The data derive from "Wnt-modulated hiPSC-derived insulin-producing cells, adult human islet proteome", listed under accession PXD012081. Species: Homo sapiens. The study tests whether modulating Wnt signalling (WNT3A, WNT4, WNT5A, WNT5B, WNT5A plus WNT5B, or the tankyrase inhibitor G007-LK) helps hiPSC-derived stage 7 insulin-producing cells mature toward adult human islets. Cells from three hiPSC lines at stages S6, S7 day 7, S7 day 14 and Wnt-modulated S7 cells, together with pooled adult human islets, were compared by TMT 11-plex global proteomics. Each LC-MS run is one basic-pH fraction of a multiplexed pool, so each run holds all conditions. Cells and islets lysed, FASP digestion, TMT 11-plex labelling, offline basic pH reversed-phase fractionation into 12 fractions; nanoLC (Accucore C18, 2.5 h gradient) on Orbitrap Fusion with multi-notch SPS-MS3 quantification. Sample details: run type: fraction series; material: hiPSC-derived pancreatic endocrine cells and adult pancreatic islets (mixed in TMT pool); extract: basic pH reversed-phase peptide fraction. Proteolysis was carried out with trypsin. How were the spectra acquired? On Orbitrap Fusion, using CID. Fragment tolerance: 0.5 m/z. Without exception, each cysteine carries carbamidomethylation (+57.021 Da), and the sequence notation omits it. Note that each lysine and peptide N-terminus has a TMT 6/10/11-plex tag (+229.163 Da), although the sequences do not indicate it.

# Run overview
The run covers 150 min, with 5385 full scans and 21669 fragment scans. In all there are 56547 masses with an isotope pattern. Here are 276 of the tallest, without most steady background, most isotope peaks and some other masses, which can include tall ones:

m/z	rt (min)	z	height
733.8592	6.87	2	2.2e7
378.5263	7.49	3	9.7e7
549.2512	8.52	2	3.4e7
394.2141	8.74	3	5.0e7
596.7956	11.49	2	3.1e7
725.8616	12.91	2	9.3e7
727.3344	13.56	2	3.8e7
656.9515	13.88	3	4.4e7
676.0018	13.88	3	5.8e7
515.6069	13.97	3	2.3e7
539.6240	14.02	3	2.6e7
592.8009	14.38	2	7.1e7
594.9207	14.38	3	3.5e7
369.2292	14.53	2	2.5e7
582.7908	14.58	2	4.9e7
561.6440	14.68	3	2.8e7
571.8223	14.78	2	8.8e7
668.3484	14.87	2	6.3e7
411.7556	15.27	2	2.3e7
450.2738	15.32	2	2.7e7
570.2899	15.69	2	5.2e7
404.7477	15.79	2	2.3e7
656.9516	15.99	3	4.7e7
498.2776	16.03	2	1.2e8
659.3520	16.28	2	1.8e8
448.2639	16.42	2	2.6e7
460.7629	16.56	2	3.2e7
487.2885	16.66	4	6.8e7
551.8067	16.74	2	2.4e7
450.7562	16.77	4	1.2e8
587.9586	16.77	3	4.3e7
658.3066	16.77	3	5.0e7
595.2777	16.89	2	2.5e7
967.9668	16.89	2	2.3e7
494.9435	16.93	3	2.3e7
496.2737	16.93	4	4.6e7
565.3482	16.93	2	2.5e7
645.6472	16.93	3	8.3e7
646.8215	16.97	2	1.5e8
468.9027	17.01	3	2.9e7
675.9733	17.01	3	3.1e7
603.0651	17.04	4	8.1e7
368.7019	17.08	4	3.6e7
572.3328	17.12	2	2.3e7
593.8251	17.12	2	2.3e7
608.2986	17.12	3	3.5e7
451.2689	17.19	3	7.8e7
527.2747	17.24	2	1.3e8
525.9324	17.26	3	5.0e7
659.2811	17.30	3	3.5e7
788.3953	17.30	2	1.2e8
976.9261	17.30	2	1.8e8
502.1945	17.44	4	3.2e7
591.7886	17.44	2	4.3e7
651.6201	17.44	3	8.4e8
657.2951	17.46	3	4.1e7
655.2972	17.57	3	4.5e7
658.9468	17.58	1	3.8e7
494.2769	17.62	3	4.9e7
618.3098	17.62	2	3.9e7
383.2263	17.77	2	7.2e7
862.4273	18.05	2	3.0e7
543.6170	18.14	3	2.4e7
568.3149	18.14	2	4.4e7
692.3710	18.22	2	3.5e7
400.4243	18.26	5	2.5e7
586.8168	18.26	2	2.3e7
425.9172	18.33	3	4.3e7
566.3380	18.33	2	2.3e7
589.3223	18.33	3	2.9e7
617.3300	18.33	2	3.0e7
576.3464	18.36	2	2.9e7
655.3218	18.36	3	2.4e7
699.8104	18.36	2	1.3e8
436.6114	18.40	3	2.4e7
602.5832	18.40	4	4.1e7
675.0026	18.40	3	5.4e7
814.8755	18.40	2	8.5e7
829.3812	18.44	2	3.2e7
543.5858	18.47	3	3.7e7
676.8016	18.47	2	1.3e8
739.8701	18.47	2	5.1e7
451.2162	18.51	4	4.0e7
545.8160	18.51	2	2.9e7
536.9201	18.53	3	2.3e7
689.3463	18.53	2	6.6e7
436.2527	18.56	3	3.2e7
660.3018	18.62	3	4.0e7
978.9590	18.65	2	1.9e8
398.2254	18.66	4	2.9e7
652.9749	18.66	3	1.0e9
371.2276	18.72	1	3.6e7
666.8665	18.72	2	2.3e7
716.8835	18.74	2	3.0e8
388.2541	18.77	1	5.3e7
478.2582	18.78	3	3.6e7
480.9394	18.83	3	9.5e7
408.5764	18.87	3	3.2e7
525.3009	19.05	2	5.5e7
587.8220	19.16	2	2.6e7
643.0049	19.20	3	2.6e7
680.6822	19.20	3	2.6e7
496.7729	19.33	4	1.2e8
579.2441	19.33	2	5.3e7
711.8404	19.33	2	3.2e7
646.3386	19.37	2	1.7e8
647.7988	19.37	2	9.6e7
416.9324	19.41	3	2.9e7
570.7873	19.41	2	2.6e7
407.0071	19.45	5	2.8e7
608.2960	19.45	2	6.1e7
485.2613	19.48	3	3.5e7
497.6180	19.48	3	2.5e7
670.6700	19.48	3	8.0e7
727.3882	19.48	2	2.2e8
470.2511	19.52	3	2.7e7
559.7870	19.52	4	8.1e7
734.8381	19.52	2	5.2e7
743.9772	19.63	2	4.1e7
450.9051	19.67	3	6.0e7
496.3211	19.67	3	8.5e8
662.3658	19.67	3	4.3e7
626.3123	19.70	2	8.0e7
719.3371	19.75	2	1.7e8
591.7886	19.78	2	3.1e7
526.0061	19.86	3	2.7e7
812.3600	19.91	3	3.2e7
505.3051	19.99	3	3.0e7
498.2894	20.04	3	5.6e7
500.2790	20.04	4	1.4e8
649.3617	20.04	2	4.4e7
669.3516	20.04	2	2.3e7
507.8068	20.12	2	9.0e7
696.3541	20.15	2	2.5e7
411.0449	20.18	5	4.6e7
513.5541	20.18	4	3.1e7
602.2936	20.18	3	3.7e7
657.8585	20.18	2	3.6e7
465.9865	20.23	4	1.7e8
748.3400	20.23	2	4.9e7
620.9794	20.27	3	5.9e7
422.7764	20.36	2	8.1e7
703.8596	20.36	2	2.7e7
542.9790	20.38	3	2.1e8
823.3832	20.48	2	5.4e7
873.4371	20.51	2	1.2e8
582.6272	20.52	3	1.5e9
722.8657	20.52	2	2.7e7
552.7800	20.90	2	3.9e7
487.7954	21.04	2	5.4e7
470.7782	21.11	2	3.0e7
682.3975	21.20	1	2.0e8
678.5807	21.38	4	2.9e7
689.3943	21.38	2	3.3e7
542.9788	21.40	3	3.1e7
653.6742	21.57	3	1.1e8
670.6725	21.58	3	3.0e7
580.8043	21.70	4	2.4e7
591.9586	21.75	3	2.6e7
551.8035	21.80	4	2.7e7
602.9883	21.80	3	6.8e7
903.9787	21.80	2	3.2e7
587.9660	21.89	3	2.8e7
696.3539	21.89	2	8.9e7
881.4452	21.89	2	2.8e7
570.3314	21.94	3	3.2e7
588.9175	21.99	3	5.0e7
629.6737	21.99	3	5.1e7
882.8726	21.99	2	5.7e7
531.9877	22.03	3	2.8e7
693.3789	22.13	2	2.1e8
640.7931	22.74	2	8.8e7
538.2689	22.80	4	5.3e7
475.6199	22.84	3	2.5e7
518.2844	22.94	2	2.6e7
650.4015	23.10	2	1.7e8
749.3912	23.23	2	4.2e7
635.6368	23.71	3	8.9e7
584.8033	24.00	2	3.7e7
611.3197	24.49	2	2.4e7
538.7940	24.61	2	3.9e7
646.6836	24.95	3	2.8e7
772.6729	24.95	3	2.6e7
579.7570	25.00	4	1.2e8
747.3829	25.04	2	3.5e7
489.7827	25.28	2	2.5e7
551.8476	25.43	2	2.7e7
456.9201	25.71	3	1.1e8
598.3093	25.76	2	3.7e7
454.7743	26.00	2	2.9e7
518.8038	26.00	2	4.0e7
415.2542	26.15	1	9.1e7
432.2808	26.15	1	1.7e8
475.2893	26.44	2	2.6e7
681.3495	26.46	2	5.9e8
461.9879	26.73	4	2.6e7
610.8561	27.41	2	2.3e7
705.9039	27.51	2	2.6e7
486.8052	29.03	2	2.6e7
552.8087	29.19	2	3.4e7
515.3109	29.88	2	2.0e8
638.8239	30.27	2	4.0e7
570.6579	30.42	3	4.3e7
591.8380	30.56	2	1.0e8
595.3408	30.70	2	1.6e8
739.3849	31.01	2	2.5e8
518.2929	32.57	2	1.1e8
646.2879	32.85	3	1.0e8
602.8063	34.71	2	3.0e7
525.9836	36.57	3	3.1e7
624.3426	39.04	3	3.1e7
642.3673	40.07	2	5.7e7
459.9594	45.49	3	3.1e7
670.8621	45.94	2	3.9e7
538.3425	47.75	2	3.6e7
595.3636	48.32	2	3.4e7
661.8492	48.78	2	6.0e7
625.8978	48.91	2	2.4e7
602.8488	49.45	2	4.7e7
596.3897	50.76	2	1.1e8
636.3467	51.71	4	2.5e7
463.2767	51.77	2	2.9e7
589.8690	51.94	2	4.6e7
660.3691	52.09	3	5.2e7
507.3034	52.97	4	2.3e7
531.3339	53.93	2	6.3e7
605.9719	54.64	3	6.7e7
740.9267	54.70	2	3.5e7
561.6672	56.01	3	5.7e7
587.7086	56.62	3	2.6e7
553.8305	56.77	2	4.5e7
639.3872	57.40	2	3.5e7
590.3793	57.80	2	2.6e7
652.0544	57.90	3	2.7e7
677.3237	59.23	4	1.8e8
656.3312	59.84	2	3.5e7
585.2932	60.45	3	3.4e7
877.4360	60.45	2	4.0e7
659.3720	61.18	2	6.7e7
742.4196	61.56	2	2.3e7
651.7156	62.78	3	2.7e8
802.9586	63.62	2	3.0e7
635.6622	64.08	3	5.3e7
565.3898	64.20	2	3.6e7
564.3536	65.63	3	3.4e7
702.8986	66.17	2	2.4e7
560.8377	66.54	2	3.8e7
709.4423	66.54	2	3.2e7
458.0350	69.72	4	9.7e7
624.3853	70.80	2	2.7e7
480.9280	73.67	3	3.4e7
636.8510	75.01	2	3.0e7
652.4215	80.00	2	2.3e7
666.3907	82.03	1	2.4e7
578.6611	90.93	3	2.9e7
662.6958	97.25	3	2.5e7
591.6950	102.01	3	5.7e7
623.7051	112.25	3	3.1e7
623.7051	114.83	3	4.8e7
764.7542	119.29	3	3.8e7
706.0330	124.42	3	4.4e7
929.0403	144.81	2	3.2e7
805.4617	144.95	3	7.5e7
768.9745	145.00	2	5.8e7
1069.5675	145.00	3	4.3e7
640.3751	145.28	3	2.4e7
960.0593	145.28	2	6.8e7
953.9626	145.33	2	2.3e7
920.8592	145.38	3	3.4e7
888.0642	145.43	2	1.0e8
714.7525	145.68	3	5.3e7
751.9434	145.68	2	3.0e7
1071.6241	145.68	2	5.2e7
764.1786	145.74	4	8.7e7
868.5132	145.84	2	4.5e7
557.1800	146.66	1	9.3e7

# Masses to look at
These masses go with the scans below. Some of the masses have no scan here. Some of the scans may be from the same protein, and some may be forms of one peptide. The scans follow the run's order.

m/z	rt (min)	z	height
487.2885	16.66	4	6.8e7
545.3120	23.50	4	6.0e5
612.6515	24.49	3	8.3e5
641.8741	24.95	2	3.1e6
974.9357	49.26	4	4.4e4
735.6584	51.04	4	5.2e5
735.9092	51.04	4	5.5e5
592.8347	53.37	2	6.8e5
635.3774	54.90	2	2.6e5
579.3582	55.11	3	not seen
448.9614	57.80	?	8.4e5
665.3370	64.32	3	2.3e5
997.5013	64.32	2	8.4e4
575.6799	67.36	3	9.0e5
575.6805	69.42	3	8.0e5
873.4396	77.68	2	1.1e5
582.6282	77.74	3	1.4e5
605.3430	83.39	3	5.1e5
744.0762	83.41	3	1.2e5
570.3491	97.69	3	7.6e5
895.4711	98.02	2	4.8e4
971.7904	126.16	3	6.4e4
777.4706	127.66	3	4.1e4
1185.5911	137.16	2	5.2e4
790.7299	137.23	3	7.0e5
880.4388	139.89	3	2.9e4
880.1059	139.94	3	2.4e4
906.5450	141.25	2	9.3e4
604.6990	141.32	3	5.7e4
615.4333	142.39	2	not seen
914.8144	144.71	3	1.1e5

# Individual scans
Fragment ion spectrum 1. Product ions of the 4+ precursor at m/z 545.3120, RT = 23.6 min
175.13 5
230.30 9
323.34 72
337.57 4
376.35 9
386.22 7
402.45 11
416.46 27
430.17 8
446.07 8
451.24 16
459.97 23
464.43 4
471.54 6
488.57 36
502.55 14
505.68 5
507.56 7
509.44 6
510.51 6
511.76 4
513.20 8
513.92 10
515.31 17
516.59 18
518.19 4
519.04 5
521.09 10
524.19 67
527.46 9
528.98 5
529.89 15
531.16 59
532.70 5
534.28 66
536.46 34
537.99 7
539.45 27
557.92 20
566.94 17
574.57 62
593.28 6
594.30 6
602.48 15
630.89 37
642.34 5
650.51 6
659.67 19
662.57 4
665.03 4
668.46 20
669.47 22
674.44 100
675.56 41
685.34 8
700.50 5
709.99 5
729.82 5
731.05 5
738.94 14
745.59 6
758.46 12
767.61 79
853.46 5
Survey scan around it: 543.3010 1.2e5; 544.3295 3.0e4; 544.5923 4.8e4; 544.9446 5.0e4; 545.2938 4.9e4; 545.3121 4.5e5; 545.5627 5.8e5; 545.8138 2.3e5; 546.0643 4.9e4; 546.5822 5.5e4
What it could be: {"RSTQESLTAGGTDLKR": 0.99}
Source protein: Leucine-rich repeat-containing protein 41 (LRRC41, Q15345)
Matched peaks: 175.13 y1, 323.34 y3^2+, 386.22 b1, 416.46 b5^2+, 459.97 b6^2+ or y6^2+, 488.57 y7^2+, 516.59 b7^2+, 524.19 y8^2+, 557.92 b8-18^2+, 566.94 b8^2+, 574.57 y9^2+, 602.48 b9^2+, 630.89 y10^2+ or b10^2+, 659.67 b11^2+, 674.44 y11^2+, 685.34 b4-17, 709.99 b12^2+, 738.94 y12^2+, 758.46 b13-18^2+, 767.61 b13^2+, 853.46 y14^2+

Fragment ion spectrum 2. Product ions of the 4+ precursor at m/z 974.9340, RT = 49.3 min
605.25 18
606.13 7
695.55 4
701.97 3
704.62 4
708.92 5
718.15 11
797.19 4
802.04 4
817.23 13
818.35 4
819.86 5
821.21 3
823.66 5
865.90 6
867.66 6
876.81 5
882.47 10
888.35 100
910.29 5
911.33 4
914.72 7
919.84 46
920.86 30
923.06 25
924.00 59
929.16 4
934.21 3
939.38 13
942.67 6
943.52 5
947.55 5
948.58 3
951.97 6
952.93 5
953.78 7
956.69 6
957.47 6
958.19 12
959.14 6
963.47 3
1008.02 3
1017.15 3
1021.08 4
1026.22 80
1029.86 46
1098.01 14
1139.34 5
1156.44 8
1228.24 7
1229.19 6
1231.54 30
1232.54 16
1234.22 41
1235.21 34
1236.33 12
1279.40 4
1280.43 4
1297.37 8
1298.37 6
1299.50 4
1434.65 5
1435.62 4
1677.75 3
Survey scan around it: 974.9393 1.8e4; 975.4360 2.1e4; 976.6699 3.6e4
What it could be: {"TTTTYLDNGTHPAQDPDFRGEDPECQDAETER as its M+1 isotope": 0.70, "TTTTYLDN(deam)GTHPAQDPDFRGEDPECQDAETER": 0.15}
Source protein: Voltage-dependent calcium channel beta subunit-associated regulatory protein (CBARP, Q8N350)
Matched peaks, taking the likeliest candidate: 605.25 y5, 606.13 y5 13C, 718.15 b11^2+, 797.19 b5, 865.90 b14^2+, 888.35 b22^3+, 910.29 b6, 911.33 b6 13C, 919.84 y24^3+ or y15^2+, 923.06 b15^2+, 1026.22 y17^2+, 1029.86 b17^2+, 1098.01 b27^3+, 1139.34 b8, 1231.54 y21^2+, 1234.22 y10, 1235.21 y10 13C, 1279.40 b10-18, 1280.43 b10-17, 1297.37 b10, 1298.37 b10 13C, 1434.65 b11, 1435.62 b11 13C

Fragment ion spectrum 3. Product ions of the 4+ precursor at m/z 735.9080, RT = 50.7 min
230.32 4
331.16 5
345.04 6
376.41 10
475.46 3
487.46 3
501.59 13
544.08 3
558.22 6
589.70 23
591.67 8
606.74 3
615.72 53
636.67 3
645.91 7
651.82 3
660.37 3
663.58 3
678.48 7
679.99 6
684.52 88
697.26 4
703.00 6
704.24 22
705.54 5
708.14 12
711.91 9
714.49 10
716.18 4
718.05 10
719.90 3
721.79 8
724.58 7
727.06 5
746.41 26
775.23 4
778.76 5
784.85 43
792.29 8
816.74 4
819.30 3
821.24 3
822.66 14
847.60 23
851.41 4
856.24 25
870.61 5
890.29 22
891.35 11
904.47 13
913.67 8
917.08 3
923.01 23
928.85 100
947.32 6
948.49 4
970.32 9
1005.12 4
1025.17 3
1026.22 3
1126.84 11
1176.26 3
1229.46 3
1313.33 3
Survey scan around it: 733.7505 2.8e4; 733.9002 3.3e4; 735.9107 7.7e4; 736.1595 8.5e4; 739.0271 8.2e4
What it could be: {"TKPSELDQGKYDADDNVK as its M+1 isotope": 0.70, "TKPSELDQ(deam)GKYDADDNVK": 0.15, "something unlisted": 0.15}
Source protein: Rab-like protein 2A (RABL2A, Q9UBK7) (or a close relative)
Matched peaks, taking the likeliest candidate: 331.16 b1, 376.41 y1, 475.46 y2, 501.59 b5^2+, 591.67 b10^3+, 615.72 b7^2+, 660.37 a2, 704.24 y4, 708.14 b9^2+, 746.41 b14^3+, 784.85 b15^3+, 819.30 y5, 822.66 b16^3+, 856.24 y11^2+, 890.29 y6, 891.35 y6 13C, 904.47 y12-18^2+, 913.67 y12^2+, 970.32 y13^2+, 1126.84 y16^2+, 1176.26 b15^2+

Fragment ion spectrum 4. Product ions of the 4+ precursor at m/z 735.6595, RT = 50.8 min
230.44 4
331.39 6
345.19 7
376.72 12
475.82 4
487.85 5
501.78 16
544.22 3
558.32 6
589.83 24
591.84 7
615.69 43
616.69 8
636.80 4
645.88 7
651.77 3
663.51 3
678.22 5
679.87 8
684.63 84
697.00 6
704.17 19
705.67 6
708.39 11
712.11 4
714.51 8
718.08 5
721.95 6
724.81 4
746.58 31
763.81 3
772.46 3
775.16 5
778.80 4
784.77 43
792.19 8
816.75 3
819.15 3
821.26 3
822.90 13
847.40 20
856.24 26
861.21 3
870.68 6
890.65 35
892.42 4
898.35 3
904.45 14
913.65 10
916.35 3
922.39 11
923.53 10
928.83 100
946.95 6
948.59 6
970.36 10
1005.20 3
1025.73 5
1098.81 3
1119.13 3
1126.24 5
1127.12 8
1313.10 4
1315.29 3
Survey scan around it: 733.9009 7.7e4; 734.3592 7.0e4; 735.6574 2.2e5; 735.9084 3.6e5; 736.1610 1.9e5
What it could be: {"TKPSELDQGKYDADDNVK": 0.99}
Source protein: Rab-like protein 2A (RABL2A, Q9UBK7) (or a close relative)
Matched peaks: 331.39 b1, 376.72 y1, 501.78 b5^2+, 589.83 y3, 615.69 b7^2+, 708.39 b9^2+, 763.81 y9^2+, 784.77 b15^3+, 792.19 y10^2+, 822.90 b16^3+, 847.40 y11-18^2+, 856.24 y11^2+, 890.65 y6, 913.65 y12^2+, 970.36 y13^2+

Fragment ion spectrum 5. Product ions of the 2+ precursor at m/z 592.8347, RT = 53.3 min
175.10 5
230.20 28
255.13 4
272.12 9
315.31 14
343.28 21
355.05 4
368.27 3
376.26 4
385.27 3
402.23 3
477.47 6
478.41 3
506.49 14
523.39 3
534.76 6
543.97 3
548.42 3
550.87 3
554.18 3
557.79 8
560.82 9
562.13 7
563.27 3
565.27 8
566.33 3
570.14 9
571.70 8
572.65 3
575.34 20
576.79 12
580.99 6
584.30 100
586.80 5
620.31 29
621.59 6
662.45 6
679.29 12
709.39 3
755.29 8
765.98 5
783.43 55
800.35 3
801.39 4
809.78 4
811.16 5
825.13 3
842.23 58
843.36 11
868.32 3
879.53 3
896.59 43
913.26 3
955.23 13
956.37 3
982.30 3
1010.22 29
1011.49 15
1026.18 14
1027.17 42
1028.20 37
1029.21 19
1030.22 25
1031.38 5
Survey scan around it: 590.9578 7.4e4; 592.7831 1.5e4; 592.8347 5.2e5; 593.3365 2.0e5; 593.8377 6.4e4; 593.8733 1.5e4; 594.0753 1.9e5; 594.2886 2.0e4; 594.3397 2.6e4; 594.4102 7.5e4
What it could be: {"IYNYLNR": 0.99}
Source protein: E3 SUMO-protein ligase ZNF451 (ZNF451, Q9Y4E5)
Matched peaks: 175.10 y1, 272.12 y2-17, 315.31 a1, 343.28 b1, 385.27 y3-17, 402.23 y3, 506.49 b2, 565.27 y4, 566.33 y4 13C, 584.30 precursor-18^2+, 620.31 b3, 679.29 y5, 783.43 b4, 842.23 y6, 843.36 y6 13C, 879.53 b5-17, 896.59 b5

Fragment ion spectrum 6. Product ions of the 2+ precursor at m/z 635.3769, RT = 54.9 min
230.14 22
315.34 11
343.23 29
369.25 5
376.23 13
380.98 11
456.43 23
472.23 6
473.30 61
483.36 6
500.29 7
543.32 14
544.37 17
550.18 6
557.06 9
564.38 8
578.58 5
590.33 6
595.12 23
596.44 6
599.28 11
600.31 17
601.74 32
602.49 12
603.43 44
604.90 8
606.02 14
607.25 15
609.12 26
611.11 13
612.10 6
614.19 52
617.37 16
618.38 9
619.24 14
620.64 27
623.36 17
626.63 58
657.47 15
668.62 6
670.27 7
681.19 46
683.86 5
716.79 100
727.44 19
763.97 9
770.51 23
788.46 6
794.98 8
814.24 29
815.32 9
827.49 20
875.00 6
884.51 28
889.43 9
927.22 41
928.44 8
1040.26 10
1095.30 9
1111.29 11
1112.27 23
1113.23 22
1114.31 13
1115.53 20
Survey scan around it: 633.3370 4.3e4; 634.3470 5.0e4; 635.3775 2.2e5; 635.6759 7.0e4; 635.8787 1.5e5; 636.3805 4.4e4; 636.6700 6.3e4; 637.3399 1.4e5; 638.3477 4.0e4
What it could be: {"LLSGGLGGPNR": 0.99}
Source protein: Actin maturation protease (ACTMAP, Q5BKX5)
Matched peaks: 315.34 a1, 343.23 b1, 369.25 y3-17, 456.43 b2, 483.36 y5-17, 500.29 y5, 543.32 b3, 596.44 y6-17, 600.31 b4, 626.63 precursor-18^2+, 657.47 b5, 670.27 y7, 727.44 y8, 770.51 b6, 814.24 y9, 815.32 y9 13C, 827.49 b7, 884.51 b8, 927.22 y10

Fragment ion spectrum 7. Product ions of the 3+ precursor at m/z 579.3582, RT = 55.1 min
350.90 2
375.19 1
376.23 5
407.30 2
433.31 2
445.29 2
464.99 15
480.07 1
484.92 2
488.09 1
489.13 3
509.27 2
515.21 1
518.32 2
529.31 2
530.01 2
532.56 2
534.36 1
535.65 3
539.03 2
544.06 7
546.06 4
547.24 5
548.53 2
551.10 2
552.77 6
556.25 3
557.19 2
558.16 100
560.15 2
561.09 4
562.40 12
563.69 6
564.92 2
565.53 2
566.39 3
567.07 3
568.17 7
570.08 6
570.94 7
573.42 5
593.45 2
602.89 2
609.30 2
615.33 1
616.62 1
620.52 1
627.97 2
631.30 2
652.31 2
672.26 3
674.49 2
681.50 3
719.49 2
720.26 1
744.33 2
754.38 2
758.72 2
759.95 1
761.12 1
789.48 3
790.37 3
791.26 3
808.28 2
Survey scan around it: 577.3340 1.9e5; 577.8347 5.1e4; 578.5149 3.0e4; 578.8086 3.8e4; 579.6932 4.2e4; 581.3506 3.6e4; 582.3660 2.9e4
What it could be: {"KLIDEM(ox)VGK": 0.98}
Source protein: Protein XRP2 (RP2, O75695)
Matched peaks: 376.23 y1, 433.31 y2, 464.99 b4^2+

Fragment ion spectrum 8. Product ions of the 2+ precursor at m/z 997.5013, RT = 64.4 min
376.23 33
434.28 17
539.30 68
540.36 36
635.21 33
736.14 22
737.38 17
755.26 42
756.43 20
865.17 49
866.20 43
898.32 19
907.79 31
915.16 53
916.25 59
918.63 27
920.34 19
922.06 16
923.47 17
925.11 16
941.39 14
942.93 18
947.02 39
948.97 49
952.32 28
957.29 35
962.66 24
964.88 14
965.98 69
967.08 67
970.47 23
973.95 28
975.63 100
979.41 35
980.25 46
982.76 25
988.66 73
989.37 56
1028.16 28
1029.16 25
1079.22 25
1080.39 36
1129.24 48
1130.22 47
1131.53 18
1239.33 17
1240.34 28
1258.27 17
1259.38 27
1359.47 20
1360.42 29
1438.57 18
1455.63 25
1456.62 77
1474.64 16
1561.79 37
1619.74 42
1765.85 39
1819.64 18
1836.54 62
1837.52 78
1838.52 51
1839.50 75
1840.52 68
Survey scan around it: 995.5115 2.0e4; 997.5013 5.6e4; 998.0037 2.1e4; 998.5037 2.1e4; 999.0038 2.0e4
What it could be: {"GFSNTETLCSEYK": 0.99}
Source protein: Ubiquitin carboxyl-terminal hydrolase 12 (USP12, O75317)
Matched peaks: 376.23 y1, 434.28 b2, 539.30 y2, 635.21 b4, 736.14 b5, 755.26 y4, 756.43 y4 13C, 865.17 b6, 898.32 y5-17, 915.16 y5, 988.66 precursor-18^2+, 1028.16 y6, 1079.22 b8, 1129.24 y7, 1239.33 b9, 1240.34 y8-18, 1258.27 y8, 1359.47 y9, 1455.63 b11 or y10-18

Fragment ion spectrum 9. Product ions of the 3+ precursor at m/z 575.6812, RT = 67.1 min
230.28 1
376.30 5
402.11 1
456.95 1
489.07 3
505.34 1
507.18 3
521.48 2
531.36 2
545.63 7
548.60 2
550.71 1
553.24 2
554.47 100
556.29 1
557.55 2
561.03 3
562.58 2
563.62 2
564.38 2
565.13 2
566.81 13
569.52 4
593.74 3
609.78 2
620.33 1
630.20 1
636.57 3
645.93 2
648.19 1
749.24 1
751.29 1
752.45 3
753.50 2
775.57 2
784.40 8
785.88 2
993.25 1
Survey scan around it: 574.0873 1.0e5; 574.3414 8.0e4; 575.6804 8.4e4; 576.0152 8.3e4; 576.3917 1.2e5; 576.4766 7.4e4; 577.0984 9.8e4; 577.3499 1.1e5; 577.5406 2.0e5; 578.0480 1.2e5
What it could be: {"KM(ox)LEEIMK": 0.90}
Source protein: Fibrinogen gamma chain (FGG, P02679)
Matched peaks: 376.30 y1, 489.07 b4^2+, 507.18 y2, 561.03 y7-18^2+

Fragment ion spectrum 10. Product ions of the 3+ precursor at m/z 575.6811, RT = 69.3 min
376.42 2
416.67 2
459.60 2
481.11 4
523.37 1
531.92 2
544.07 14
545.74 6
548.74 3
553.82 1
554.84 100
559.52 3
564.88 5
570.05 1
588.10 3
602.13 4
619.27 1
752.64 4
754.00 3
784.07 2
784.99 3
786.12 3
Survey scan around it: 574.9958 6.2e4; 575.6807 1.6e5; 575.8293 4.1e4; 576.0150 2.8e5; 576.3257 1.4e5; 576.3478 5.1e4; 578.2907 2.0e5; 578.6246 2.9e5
What it could be: {"KMLEEIM(ox)K": 0.90}
Source protein: Fibrinogen gamma chain (FGG, P02679)
Matched peaks: 481.11 b4^2+, 559.52 a1, 602.13 b6^2+

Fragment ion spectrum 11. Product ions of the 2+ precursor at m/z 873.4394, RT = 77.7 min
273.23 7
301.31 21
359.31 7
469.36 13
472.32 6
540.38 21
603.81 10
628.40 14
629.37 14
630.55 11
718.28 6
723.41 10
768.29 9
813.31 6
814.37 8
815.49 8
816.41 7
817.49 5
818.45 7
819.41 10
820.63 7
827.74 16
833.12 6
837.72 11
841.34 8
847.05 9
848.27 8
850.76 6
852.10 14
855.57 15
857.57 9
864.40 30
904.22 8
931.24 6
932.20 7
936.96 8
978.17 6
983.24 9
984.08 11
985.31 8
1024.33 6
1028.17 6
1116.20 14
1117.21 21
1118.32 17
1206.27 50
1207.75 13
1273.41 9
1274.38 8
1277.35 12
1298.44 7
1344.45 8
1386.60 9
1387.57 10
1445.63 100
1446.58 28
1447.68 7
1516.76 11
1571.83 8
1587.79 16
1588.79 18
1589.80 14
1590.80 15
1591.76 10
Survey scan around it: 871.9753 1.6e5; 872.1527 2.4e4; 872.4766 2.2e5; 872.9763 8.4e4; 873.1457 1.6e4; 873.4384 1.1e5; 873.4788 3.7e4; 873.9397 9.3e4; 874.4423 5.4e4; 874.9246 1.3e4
What it could be: {"APAAPMIQCELCR": 0.99}
Source protein: Lysine-specific demethylase 5B (KDM5B, Q9UGL1)
Matched peaks: 273.23 a1, 301.31 b1, 469.36 b3, 540.38 b4, 603.81 y9^2+, 723.41 y12^2+, 768.29 b6, 864.40 precursor-18^2+, 1206.27 y9, 1277.35 y10, 1298.44 b10, 1445.63 y12, 1446.58 y12 13C, 1571.83 b12

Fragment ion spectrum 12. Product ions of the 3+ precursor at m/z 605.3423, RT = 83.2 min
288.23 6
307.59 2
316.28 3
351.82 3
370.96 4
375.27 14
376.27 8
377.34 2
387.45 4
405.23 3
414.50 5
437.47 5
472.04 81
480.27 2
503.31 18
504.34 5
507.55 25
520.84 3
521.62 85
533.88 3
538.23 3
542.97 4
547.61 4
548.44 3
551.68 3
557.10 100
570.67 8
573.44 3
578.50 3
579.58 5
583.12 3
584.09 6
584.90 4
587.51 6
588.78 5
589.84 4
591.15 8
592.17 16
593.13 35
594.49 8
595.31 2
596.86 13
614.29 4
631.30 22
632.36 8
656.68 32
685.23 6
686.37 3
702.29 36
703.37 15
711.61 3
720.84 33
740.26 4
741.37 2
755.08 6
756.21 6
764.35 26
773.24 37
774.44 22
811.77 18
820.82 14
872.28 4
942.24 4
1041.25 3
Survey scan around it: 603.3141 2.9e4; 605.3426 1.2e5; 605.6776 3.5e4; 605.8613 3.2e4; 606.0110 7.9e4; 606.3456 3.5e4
What it could be: {"HLLFSDVAAQQSLR": 0.99}
Source protein: Leucine-rich repeat-containing protein 41 (LRRC41, Q15345)
Matched peaks: 288.23 y2, 375.27 y3, 472.04 b6^2+, 480.27 b2, 503.31 y4, 504.34 y4 13C, 521.62 b7^2+, 557.10 b8^2+, 592.17 b9^2+, 593.13 b3, 631.30 y5, 632.36 y5 13C, 656.68 b10^2+, 702.29 y6, 703.37 y6 13C, 720.84 b11^2+, 740.26 b4, 764.35 b12^2+, 773.24 y7, 811.77 b13-18^2+ or b13-17^2+, 820.82 b13^2+

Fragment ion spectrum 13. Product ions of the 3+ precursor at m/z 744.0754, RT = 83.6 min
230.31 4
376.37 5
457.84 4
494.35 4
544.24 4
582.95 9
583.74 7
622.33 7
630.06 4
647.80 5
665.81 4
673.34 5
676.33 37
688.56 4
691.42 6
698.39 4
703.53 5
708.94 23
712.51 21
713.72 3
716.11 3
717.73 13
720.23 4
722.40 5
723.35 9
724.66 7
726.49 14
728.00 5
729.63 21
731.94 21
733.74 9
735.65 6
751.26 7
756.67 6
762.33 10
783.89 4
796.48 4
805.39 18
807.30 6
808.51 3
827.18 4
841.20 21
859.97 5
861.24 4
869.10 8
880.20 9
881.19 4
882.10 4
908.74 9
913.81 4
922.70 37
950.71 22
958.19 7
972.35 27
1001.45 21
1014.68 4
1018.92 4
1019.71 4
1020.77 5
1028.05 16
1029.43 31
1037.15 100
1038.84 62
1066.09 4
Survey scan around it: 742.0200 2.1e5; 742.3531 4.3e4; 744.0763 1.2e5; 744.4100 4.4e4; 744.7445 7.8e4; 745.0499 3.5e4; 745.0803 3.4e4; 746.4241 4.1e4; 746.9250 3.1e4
What it could be: {"TYQEEGEKVSAYVLR": 0.99}
Source protein: Paraneoplastic antigen Ma2 (PNMA2, Q9UL42)
Matched peaks: 494.35 b2, 582.95 y8^2+, 622.33 b3, 676.33 y10^2+, 691.42 y6-17, 712.51 b8^2+, 723.35 a4, 751.26 b4, 762.33 b9^2+, 805.39 b10^2+ or y12^2+, 841.20 b11^2+, 869.10 y13^2+, 880.20 b5, 881.19 b5 13C, 922.70 b12^2+, 950.71 y14^2+, 972.35 b13^2+

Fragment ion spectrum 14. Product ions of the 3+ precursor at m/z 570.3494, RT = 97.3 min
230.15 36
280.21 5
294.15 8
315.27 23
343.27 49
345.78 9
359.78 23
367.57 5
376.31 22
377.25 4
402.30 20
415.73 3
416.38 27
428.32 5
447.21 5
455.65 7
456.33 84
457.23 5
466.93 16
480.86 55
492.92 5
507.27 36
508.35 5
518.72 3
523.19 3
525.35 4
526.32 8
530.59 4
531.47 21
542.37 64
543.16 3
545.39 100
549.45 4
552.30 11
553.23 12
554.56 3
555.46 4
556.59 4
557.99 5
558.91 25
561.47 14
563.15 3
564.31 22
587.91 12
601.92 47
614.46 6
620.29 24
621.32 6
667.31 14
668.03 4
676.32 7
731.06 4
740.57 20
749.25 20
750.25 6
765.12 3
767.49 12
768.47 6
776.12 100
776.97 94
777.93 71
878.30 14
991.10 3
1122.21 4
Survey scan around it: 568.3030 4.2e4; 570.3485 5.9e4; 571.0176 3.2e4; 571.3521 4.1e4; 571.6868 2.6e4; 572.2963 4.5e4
Relative to scan 9, this peptide measures about 16.00 Da lighter. Shared peaks include that scan's y1 and y2. Moved by the same mass, divided by the ion's charge: scan 9's b4^2+ to 480.86.
What it could be: {"KMLEEIMK": 0.99}
Source protein: Fibrinogen gamma chain (FGG, P02679)
Matched peaks: 294.15 b1^2+, 359.78 b2^2+, 376.31 y1, 377.25 y1 13C, 416.38 b3^2+, 480.86 b4^2+, 507.27 y2, 508.35 y2 13C, 545.39 b5^2+, 553.23 y7-17^2+ or y7-18^2+, 561.47 y7^2+, 564.31 precursor-18^3+, 601.92 b6^2+, 620.29 y3, 621.32 y3 13C, 667.31 b7^2+, 749.25 y4, 750.25 y4 13C, 878.30 y5

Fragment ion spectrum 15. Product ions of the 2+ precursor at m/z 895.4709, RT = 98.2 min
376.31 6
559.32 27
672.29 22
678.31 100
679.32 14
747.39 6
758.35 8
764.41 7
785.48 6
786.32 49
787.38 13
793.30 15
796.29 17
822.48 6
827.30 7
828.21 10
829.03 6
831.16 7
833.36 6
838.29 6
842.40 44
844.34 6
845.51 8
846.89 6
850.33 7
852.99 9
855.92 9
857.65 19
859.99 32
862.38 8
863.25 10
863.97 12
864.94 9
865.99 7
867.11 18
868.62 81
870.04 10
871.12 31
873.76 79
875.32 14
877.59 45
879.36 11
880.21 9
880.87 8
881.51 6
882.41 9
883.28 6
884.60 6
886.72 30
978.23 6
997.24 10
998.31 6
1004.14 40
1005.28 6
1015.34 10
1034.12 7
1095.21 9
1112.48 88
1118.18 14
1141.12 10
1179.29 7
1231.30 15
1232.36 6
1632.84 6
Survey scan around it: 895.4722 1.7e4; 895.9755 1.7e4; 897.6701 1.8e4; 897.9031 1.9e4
What it could be: {"SLELNPNN(deam)STAMLR": 0.65, "something unlisted": 0.35}
Source protein: Protein SGT1 homolog (SUGT1, Q9Y2Z0), if the peptide is right
Matched peaks: 559.32 b3, 672.29 b4, 678.31 y6, 679.32 y6 13C, 758.35 a5, 786.32 b5, 787.38 b5 13C, 793.30 y7, 886.72 precursor-18^2+, 997.24 b7, 998.31 b7 13C, 1004.14 y9, 1005.28 y9 13C, 1112.48 b8, 1118.18 y10, 1231.30 y11, 1232.36 y11 13C

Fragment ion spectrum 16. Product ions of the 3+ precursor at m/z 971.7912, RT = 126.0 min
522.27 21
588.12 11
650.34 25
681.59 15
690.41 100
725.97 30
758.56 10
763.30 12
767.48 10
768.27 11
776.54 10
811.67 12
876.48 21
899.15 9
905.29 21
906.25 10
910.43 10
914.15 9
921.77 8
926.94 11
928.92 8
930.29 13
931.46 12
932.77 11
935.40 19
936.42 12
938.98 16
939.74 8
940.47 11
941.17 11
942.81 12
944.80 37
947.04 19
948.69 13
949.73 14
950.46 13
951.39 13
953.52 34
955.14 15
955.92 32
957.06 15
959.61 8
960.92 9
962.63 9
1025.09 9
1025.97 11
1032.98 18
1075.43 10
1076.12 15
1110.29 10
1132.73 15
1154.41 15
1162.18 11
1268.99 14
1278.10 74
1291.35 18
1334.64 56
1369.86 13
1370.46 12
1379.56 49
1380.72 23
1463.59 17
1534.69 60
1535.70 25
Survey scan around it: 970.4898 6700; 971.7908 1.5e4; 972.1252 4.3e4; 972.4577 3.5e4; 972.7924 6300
What it could be: {"AASESTEQEEGDAPQEDFIQYIAR": 0.99}
Source protein: Voltage-dependent calcium channel beta subunit-associated regulatory protein (CBARP, Q8N350)
Matched peaks: 522.27 y4, 588.12 b4, 650.34 y5, 690.41 y11^2+, 725.97 y12^2+, 763.30 y6, 811.67 y14^2+, 876.48 y15^2+, 905.29 b7, 906.25 b7 13C, 910.43 y7, 941.17 y16^2+, 944.80 b16^2+, 1076.12 b18^2+, 1132.73 b19^2+, 1154.41 y9, 1268.99 b21-18^2+, 1278.10 b21^2+, 1291.35 b10, 1334.64 b22^2+, 1379.56 y11, 1380.72 y11 13C, 1463.59 b12, 1534.69 b13, 1535.70 b13 13C

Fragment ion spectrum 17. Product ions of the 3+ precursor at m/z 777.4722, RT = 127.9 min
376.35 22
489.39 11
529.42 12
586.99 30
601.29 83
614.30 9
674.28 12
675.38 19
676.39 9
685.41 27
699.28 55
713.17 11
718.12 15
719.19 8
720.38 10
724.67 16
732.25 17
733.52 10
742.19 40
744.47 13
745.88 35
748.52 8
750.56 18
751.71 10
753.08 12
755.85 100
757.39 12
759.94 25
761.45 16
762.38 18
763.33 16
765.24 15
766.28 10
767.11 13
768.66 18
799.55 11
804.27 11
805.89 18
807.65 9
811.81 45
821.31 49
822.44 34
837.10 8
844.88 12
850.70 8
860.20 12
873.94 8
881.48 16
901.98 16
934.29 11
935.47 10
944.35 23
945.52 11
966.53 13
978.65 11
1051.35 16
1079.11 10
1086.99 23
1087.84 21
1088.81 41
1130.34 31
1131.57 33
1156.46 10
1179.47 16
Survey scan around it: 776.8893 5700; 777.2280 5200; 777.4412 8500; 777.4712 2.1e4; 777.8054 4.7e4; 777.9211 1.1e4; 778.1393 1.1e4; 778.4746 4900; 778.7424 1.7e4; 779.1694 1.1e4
What it could be: {"GLEINSKPVLPPINPQR": 0.95}
Source protein: Suppressor of fused homolog (SUFU, Q9UMX1)
Matched peaks: 529.42 b3, 601.29 b7^2+ or y14^3+, 699.28 b9^2+, 744.47 y11^2+, 755.85 b10^2+, 804.27 b11^2+, 821.31 y7, 844.88 y13^2+, 966.53 y15^2+ or b14^2+

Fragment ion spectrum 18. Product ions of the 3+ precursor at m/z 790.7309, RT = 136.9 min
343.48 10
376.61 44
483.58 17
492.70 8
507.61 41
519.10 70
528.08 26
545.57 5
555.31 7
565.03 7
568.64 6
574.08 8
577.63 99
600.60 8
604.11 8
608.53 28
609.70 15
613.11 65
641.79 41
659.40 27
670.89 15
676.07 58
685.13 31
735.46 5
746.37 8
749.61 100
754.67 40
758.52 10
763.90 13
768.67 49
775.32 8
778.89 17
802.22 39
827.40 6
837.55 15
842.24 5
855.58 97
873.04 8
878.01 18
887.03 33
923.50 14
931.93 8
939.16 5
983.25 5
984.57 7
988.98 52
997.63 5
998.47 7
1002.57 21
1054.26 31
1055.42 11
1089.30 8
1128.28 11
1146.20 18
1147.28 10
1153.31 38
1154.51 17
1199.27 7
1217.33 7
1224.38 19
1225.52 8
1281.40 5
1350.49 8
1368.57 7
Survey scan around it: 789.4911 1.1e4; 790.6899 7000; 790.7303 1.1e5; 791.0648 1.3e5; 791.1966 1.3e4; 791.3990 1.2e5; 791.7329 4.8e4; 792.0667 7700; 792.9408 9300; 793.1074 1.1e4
What it could be: {"LPDDDPTAVAGSFSCTMK": 0.99}
Source protein: Coatomer subunit gamma-2 (COPG2, Q9UBF2)
Matched peaks: 343.48 b1, 376.61 y1, 507.61 y2, 528.08 b8^2+, 545.57 y7^2+, 555.31 b3, 568.64 b9-18^2+, 574.08 y8^2+, 577.63 b9^2+, 600.60 y9-18^2+, 604.11 b10-18^2+, 608.53 y3, 613.11 b10^2+, 641.79 b11^2+, 676.07 b12-18^2+, 685.13 b12^2+, 749.61 b13-18^2+, 758.52 b13^2+, 768.67 y4, 802.22 b14^2+, 837.55 y5-18, 842.24 y14-18^2+, 855.58 y5, 873.04 b15-18^2+, 923.50 b16-18^2+, 984.57 y6-18, 988.98 b17-18^2+, 1002.57 y6

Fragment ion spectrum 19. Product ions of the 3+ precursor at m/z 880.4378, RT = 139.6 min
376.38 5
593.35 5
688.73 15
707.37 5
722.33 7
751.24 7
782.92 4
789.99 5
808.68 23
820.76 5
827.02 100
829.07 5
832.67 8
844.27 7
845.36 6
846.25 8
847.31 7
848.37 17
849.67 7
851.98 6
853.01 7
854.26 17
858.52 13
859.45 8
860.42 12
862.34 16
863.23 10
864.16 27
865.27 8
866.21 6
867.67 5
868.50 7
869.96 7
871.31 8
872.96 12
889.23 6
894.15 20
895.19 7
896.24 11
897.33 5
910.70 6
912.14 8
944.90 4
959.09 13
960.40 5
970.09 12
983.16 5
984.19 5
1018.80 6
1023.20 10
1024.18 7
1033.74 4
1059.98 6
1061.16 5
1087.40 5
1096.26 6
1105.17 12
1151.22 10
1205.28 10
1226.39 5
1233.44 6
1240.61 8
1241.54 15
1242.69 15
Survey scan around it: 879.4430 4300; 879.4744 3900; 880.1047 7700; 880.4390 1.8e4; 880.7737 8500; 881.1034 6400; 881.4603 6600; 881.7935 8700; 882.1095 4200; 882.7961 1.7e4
What it could be: {"SIYEGDESFRELSPVSFQYR as its M+1 isotope": 0.99}
Source protein: RWD domain-containing protein 4 (RWDD4, Q6NW29)
Matched peaks: 707.37 b10^2+, 722.33 b4, 808.68 y13^2+, 872.96 y14^2+, 894.15 b6, 895.19 b6 13C, 896.24 y7, 897.33 y7 13C, 959.09 y16^2+, 970.09 b15^2+, 983.16 y8, 1023.20 b7 or y17^2+, 1105.17 y18^2+, 1151.22 b18^2+

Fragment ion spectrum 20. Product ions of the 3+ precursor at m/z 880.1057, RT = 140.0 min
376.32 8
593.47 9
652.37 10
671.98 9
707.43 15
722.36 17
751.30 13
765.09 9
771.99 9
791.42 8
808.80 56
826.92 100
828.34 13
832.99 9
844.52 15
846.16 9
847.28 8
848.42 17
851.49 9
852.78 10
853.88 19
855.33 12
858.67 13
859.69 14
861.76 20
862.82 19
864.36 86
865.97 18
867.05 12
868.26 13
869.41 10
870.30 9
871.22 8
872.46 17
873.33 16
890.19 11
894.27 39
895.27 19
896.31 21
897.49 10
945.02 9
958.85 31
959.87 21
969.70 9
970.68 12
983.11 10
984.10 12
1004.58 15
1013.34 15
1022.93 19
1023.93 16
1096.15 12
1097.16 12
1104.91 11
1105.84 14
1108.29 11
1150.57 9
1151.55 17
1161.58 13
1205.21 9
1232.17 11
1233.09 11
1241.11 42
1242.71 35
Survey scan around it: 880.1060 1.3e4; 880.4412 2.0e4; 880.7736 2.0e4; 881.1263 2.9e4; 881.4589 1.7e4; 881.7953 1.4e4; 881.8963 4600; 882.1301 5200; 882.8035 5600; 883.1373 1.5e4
What it could be: {"SIYEGDESFRELSPVSFQYR": 0.99}
Source protein: RWD domain-containing protein 4 (RWDD4, Q6NW29)
Matched peaks: 593.47 b3, 707.43 b10^2+, 722.36 b4, 765.09 y12^2+, 771.99 b11^2+, 808.80 y13^2+, 828.34 b12^2+, 894.27 b6, 895.27 b6 13C, 896.31 y7, 897.49 y7 13C, 958.85 y16^2+, 1013.34 b16^2+, 1104.91 y18^2+, 1161.58 y19^2+

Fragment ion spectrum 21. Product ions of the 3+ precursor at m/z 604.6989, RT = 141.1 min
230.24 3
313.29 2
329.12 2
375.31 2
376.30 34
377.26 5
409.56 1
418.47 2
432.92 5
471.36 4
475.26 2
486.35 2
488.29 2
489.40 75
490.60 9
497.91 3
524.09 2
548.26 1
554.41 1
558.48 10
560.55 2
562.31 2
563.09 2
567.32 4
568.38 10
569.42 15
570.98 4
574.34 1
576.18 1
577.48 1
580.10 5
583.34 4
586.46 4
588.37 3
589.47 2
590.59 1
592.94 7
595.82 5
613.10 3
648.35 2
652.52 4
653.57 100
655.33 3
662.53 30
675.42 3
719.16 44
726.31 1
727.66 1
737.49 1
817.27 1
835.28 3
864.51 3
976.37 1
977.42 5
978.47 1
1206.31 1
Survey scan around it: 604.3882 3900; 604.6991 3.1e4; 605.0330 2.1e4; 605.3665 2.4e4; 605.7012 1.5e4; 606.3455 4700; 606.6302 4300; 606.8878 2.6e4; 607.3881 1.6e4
What it could be: {"GAQPAPLLCSVLK": 0.99}
Source protein: Leucine-rich repeat-containing protein 41 (LRRC41, Q15345)
Matched peaks: 376.30 y1, 377.26 y1 13C, 418.47 y5^2+, 432.92 b7^2+, 471.36 y2-18, 486.35 b3, 489.40 y2, 569.42 b9^2+, 570.98 y8-18^2+, 580.10 y8^2+, 583.34 b4, 588.37 y3, 589.47 y3 13C, 653.57 b11-18^2+, 662.53 b11^2+, 675.42 y4, 719.16 b12^2+, 864.51 b7

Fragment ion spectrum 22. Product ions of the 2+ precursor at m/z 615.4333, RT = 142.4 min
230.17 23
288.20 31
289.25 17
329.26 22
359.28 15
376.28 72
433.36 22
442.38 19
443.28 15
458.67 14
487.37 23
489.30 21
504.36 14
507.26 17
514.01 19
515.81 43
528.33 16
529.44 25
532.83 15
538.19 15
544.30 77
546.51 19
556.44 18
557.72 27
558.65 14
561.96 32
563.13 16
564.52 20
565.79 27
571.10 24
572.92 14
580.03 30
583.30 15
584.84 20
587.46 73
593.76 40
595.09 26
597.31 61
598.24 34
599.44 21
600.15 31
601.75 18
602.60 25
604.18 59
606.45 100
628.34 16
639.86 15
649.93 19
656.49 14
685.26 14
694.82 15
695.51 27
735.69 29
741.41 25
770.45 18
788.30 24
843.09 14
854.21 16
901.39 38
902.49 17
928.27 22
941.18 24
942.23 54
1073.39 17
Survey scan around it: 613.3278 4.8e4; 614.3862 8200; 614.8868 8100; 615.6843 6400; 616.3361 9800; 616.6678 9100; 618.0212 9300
What it could be: {"VLSVLIK": 0.35, "VLSVIIK": 0.35, "something unlisted": 0.30}
Source protein: Bridge-like lipid transfer protein family member 1 (BLTP1, Q2LD37) (or a close relative), if the peptide is right
Matched peaks, taking the likeliest candidate: 329.26 b1, 359.28 y1-17, 376.28 y1, 442.38 b2, 489.30 y2, 529.44 b3, 602.60 y3, 606.45 precursor-18^2+, 628.34 b4, 741.41 b5, 770.45 y5-18, 788.30 y5, 901.39 y6, 902.49 y6 13C

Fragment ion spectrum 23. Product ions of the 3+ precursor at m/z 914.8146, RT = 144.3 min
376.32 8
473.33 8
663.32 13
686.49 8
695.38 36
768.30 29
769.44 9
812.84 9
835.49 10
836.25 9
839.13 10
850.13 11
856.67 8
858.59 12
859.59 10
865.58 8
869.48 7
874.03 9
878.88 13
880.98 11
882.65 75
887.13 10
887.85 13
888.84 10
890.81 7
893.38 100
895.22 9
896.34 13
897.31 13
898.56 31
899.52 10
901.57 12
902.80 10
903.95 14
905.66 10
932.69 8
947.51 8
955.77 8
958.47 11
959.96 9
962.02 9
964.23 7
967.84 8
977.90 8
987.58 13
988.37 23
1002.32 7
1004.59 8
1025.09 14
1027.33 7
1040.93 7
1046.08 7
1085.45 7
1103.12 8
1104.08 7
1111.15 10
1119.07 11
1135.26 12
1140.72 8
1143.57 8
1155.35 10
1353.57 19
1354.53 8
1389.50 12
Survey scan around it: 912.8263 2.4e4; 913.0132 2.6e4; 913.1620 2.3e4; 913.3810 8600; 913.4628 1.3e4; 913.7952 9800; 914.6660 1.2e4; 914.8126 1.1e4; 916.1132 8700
What it could be: {"VLPNDPVFLEPHEEM(ox)TLCK": 0.99}
Source protein: Cyclin-H (CCNH, P51946)
Matched peaks: 695.38 y9^2+, 768.30 b5, 769.44 b5 13C, 880.98 y12-18^2+, 897.31 y5, 1155.35 y7, 1353.57 b10, 1354.53 b10 13C, 1389.50 y9

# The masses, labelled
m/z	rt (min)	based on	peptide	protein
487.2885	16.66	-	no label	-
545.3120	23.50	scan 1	RSTQESLTAGGTDLKR	LRRC41
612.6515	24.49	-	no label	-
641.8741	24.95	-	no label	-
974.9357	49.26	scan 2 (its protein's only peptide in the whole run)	TTTTYLDNGTHPAQDPDFRGEDPECQDAETER as its M+1 isotope (uncertain)	CBARP (rests on one peptide)
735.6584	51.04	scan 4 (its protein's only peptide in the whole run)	TKPSELDQGKYDADDNVK	RABL2A (or a close relative) (rests on one peptide)
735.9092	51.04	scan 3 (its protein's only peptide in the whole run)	TKPSELDQGKYDADDNVK as its M+1 isotope (uncertain)	RABL2A (or a close relative) (rests on one peptide)
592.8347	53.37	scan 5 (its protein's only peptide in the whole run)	IYNYLNR	ZNF451 (rests on one peptide)
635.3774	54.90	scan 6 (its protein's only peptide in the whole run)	LLSGGLGGPNR	ACTMAP (rests on one peptide)
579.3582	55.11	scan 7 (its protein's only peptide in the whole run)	KLIDEM(ox)VGK	RP2 (rests on one peptide)
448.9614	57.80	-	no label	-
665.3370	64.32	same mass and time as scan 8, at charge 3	GFSNTETLCSEYK	USP12
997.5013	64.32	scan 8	GFSNTETLCSEYK	USP12
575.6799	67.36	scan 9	KM(ox)LEEIMK	FGG
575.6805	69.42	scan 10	KMLEEIM(ox)K	FGG
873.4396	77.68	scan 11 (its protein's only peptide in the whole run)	APAAPMIQCELCR	KDM5B (rests on one peptide)
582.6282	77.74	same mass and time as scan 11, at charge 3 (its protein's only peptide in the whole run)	APAAPMIQCELCR	KDM5B (rests on one peptide)
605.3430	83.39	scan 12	HLLFSDVAAQQSLR	LRRC41
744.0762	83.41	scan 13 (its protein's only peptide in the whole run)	TYQEEGEKVSAYVLR	PNMA2 (rests on one peptide)
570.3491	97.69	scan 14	KMLEEIMK	FGG
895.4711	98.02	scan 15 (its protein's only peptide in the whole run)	SLELNPNN(deam)STAMLR (uncertain)	SUGT1, if the peptide is right (rests on one peptide)
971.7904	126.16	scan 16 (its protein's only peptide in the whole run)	AASESTEQEEGDAPQEDFIQYIAR	CBARP (rests on one peptide)
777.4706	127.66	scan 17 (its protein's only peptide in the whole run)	GLEINSKPVLPPINPQR	SUFU (rests on one peptide)
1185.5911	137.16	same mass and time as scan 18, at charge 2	LPDDDPTAVAGSFSCTMK	COPG2
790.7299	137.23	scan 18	LPDDDPTAVAGSFSCTMK	COPG2
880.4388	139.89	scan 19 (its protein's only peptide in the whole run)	SIYEGDESFRELSPVSFQYR as its M+1 isotope	RWDD4 (rests on one peptide)
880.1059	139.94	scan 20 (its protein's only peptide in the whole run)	SIYEGDESFRELSPVSFQYR	RWDD4 (rests on one peptide)
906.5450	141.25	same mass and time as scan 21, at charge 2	GAQPAPLLCSVLK	LRRC41
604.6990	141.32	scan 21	GAQPAPLLCSVLK	LRRC41
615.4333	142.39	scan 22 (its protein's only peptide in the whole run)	VLSVLIK (only a guess)	BLTP1 (or a close relative), if the peptide is right (rests on one peptide)
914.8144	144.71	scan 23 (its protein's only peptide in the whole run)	VLPNDPVFLEPHEEM(ox)TLCK	CCNH (rests on one peptide)

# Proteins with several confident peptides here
- Scans 1, 12 and 21: 3 peptides of Leucine-rich repeat-containing protein 41 (LRRC41, Q15345). These scans cover residues 202-215, 325-340 and 599-611 of its 812 residues.
- Scans 2 and 16: 2 peptides of Voltage-dependent calcium channel beta subunit-associated regulatory protein (CBARP, Q8N350). These scans cover residues 90-121 and 339-362 of its 705 residues.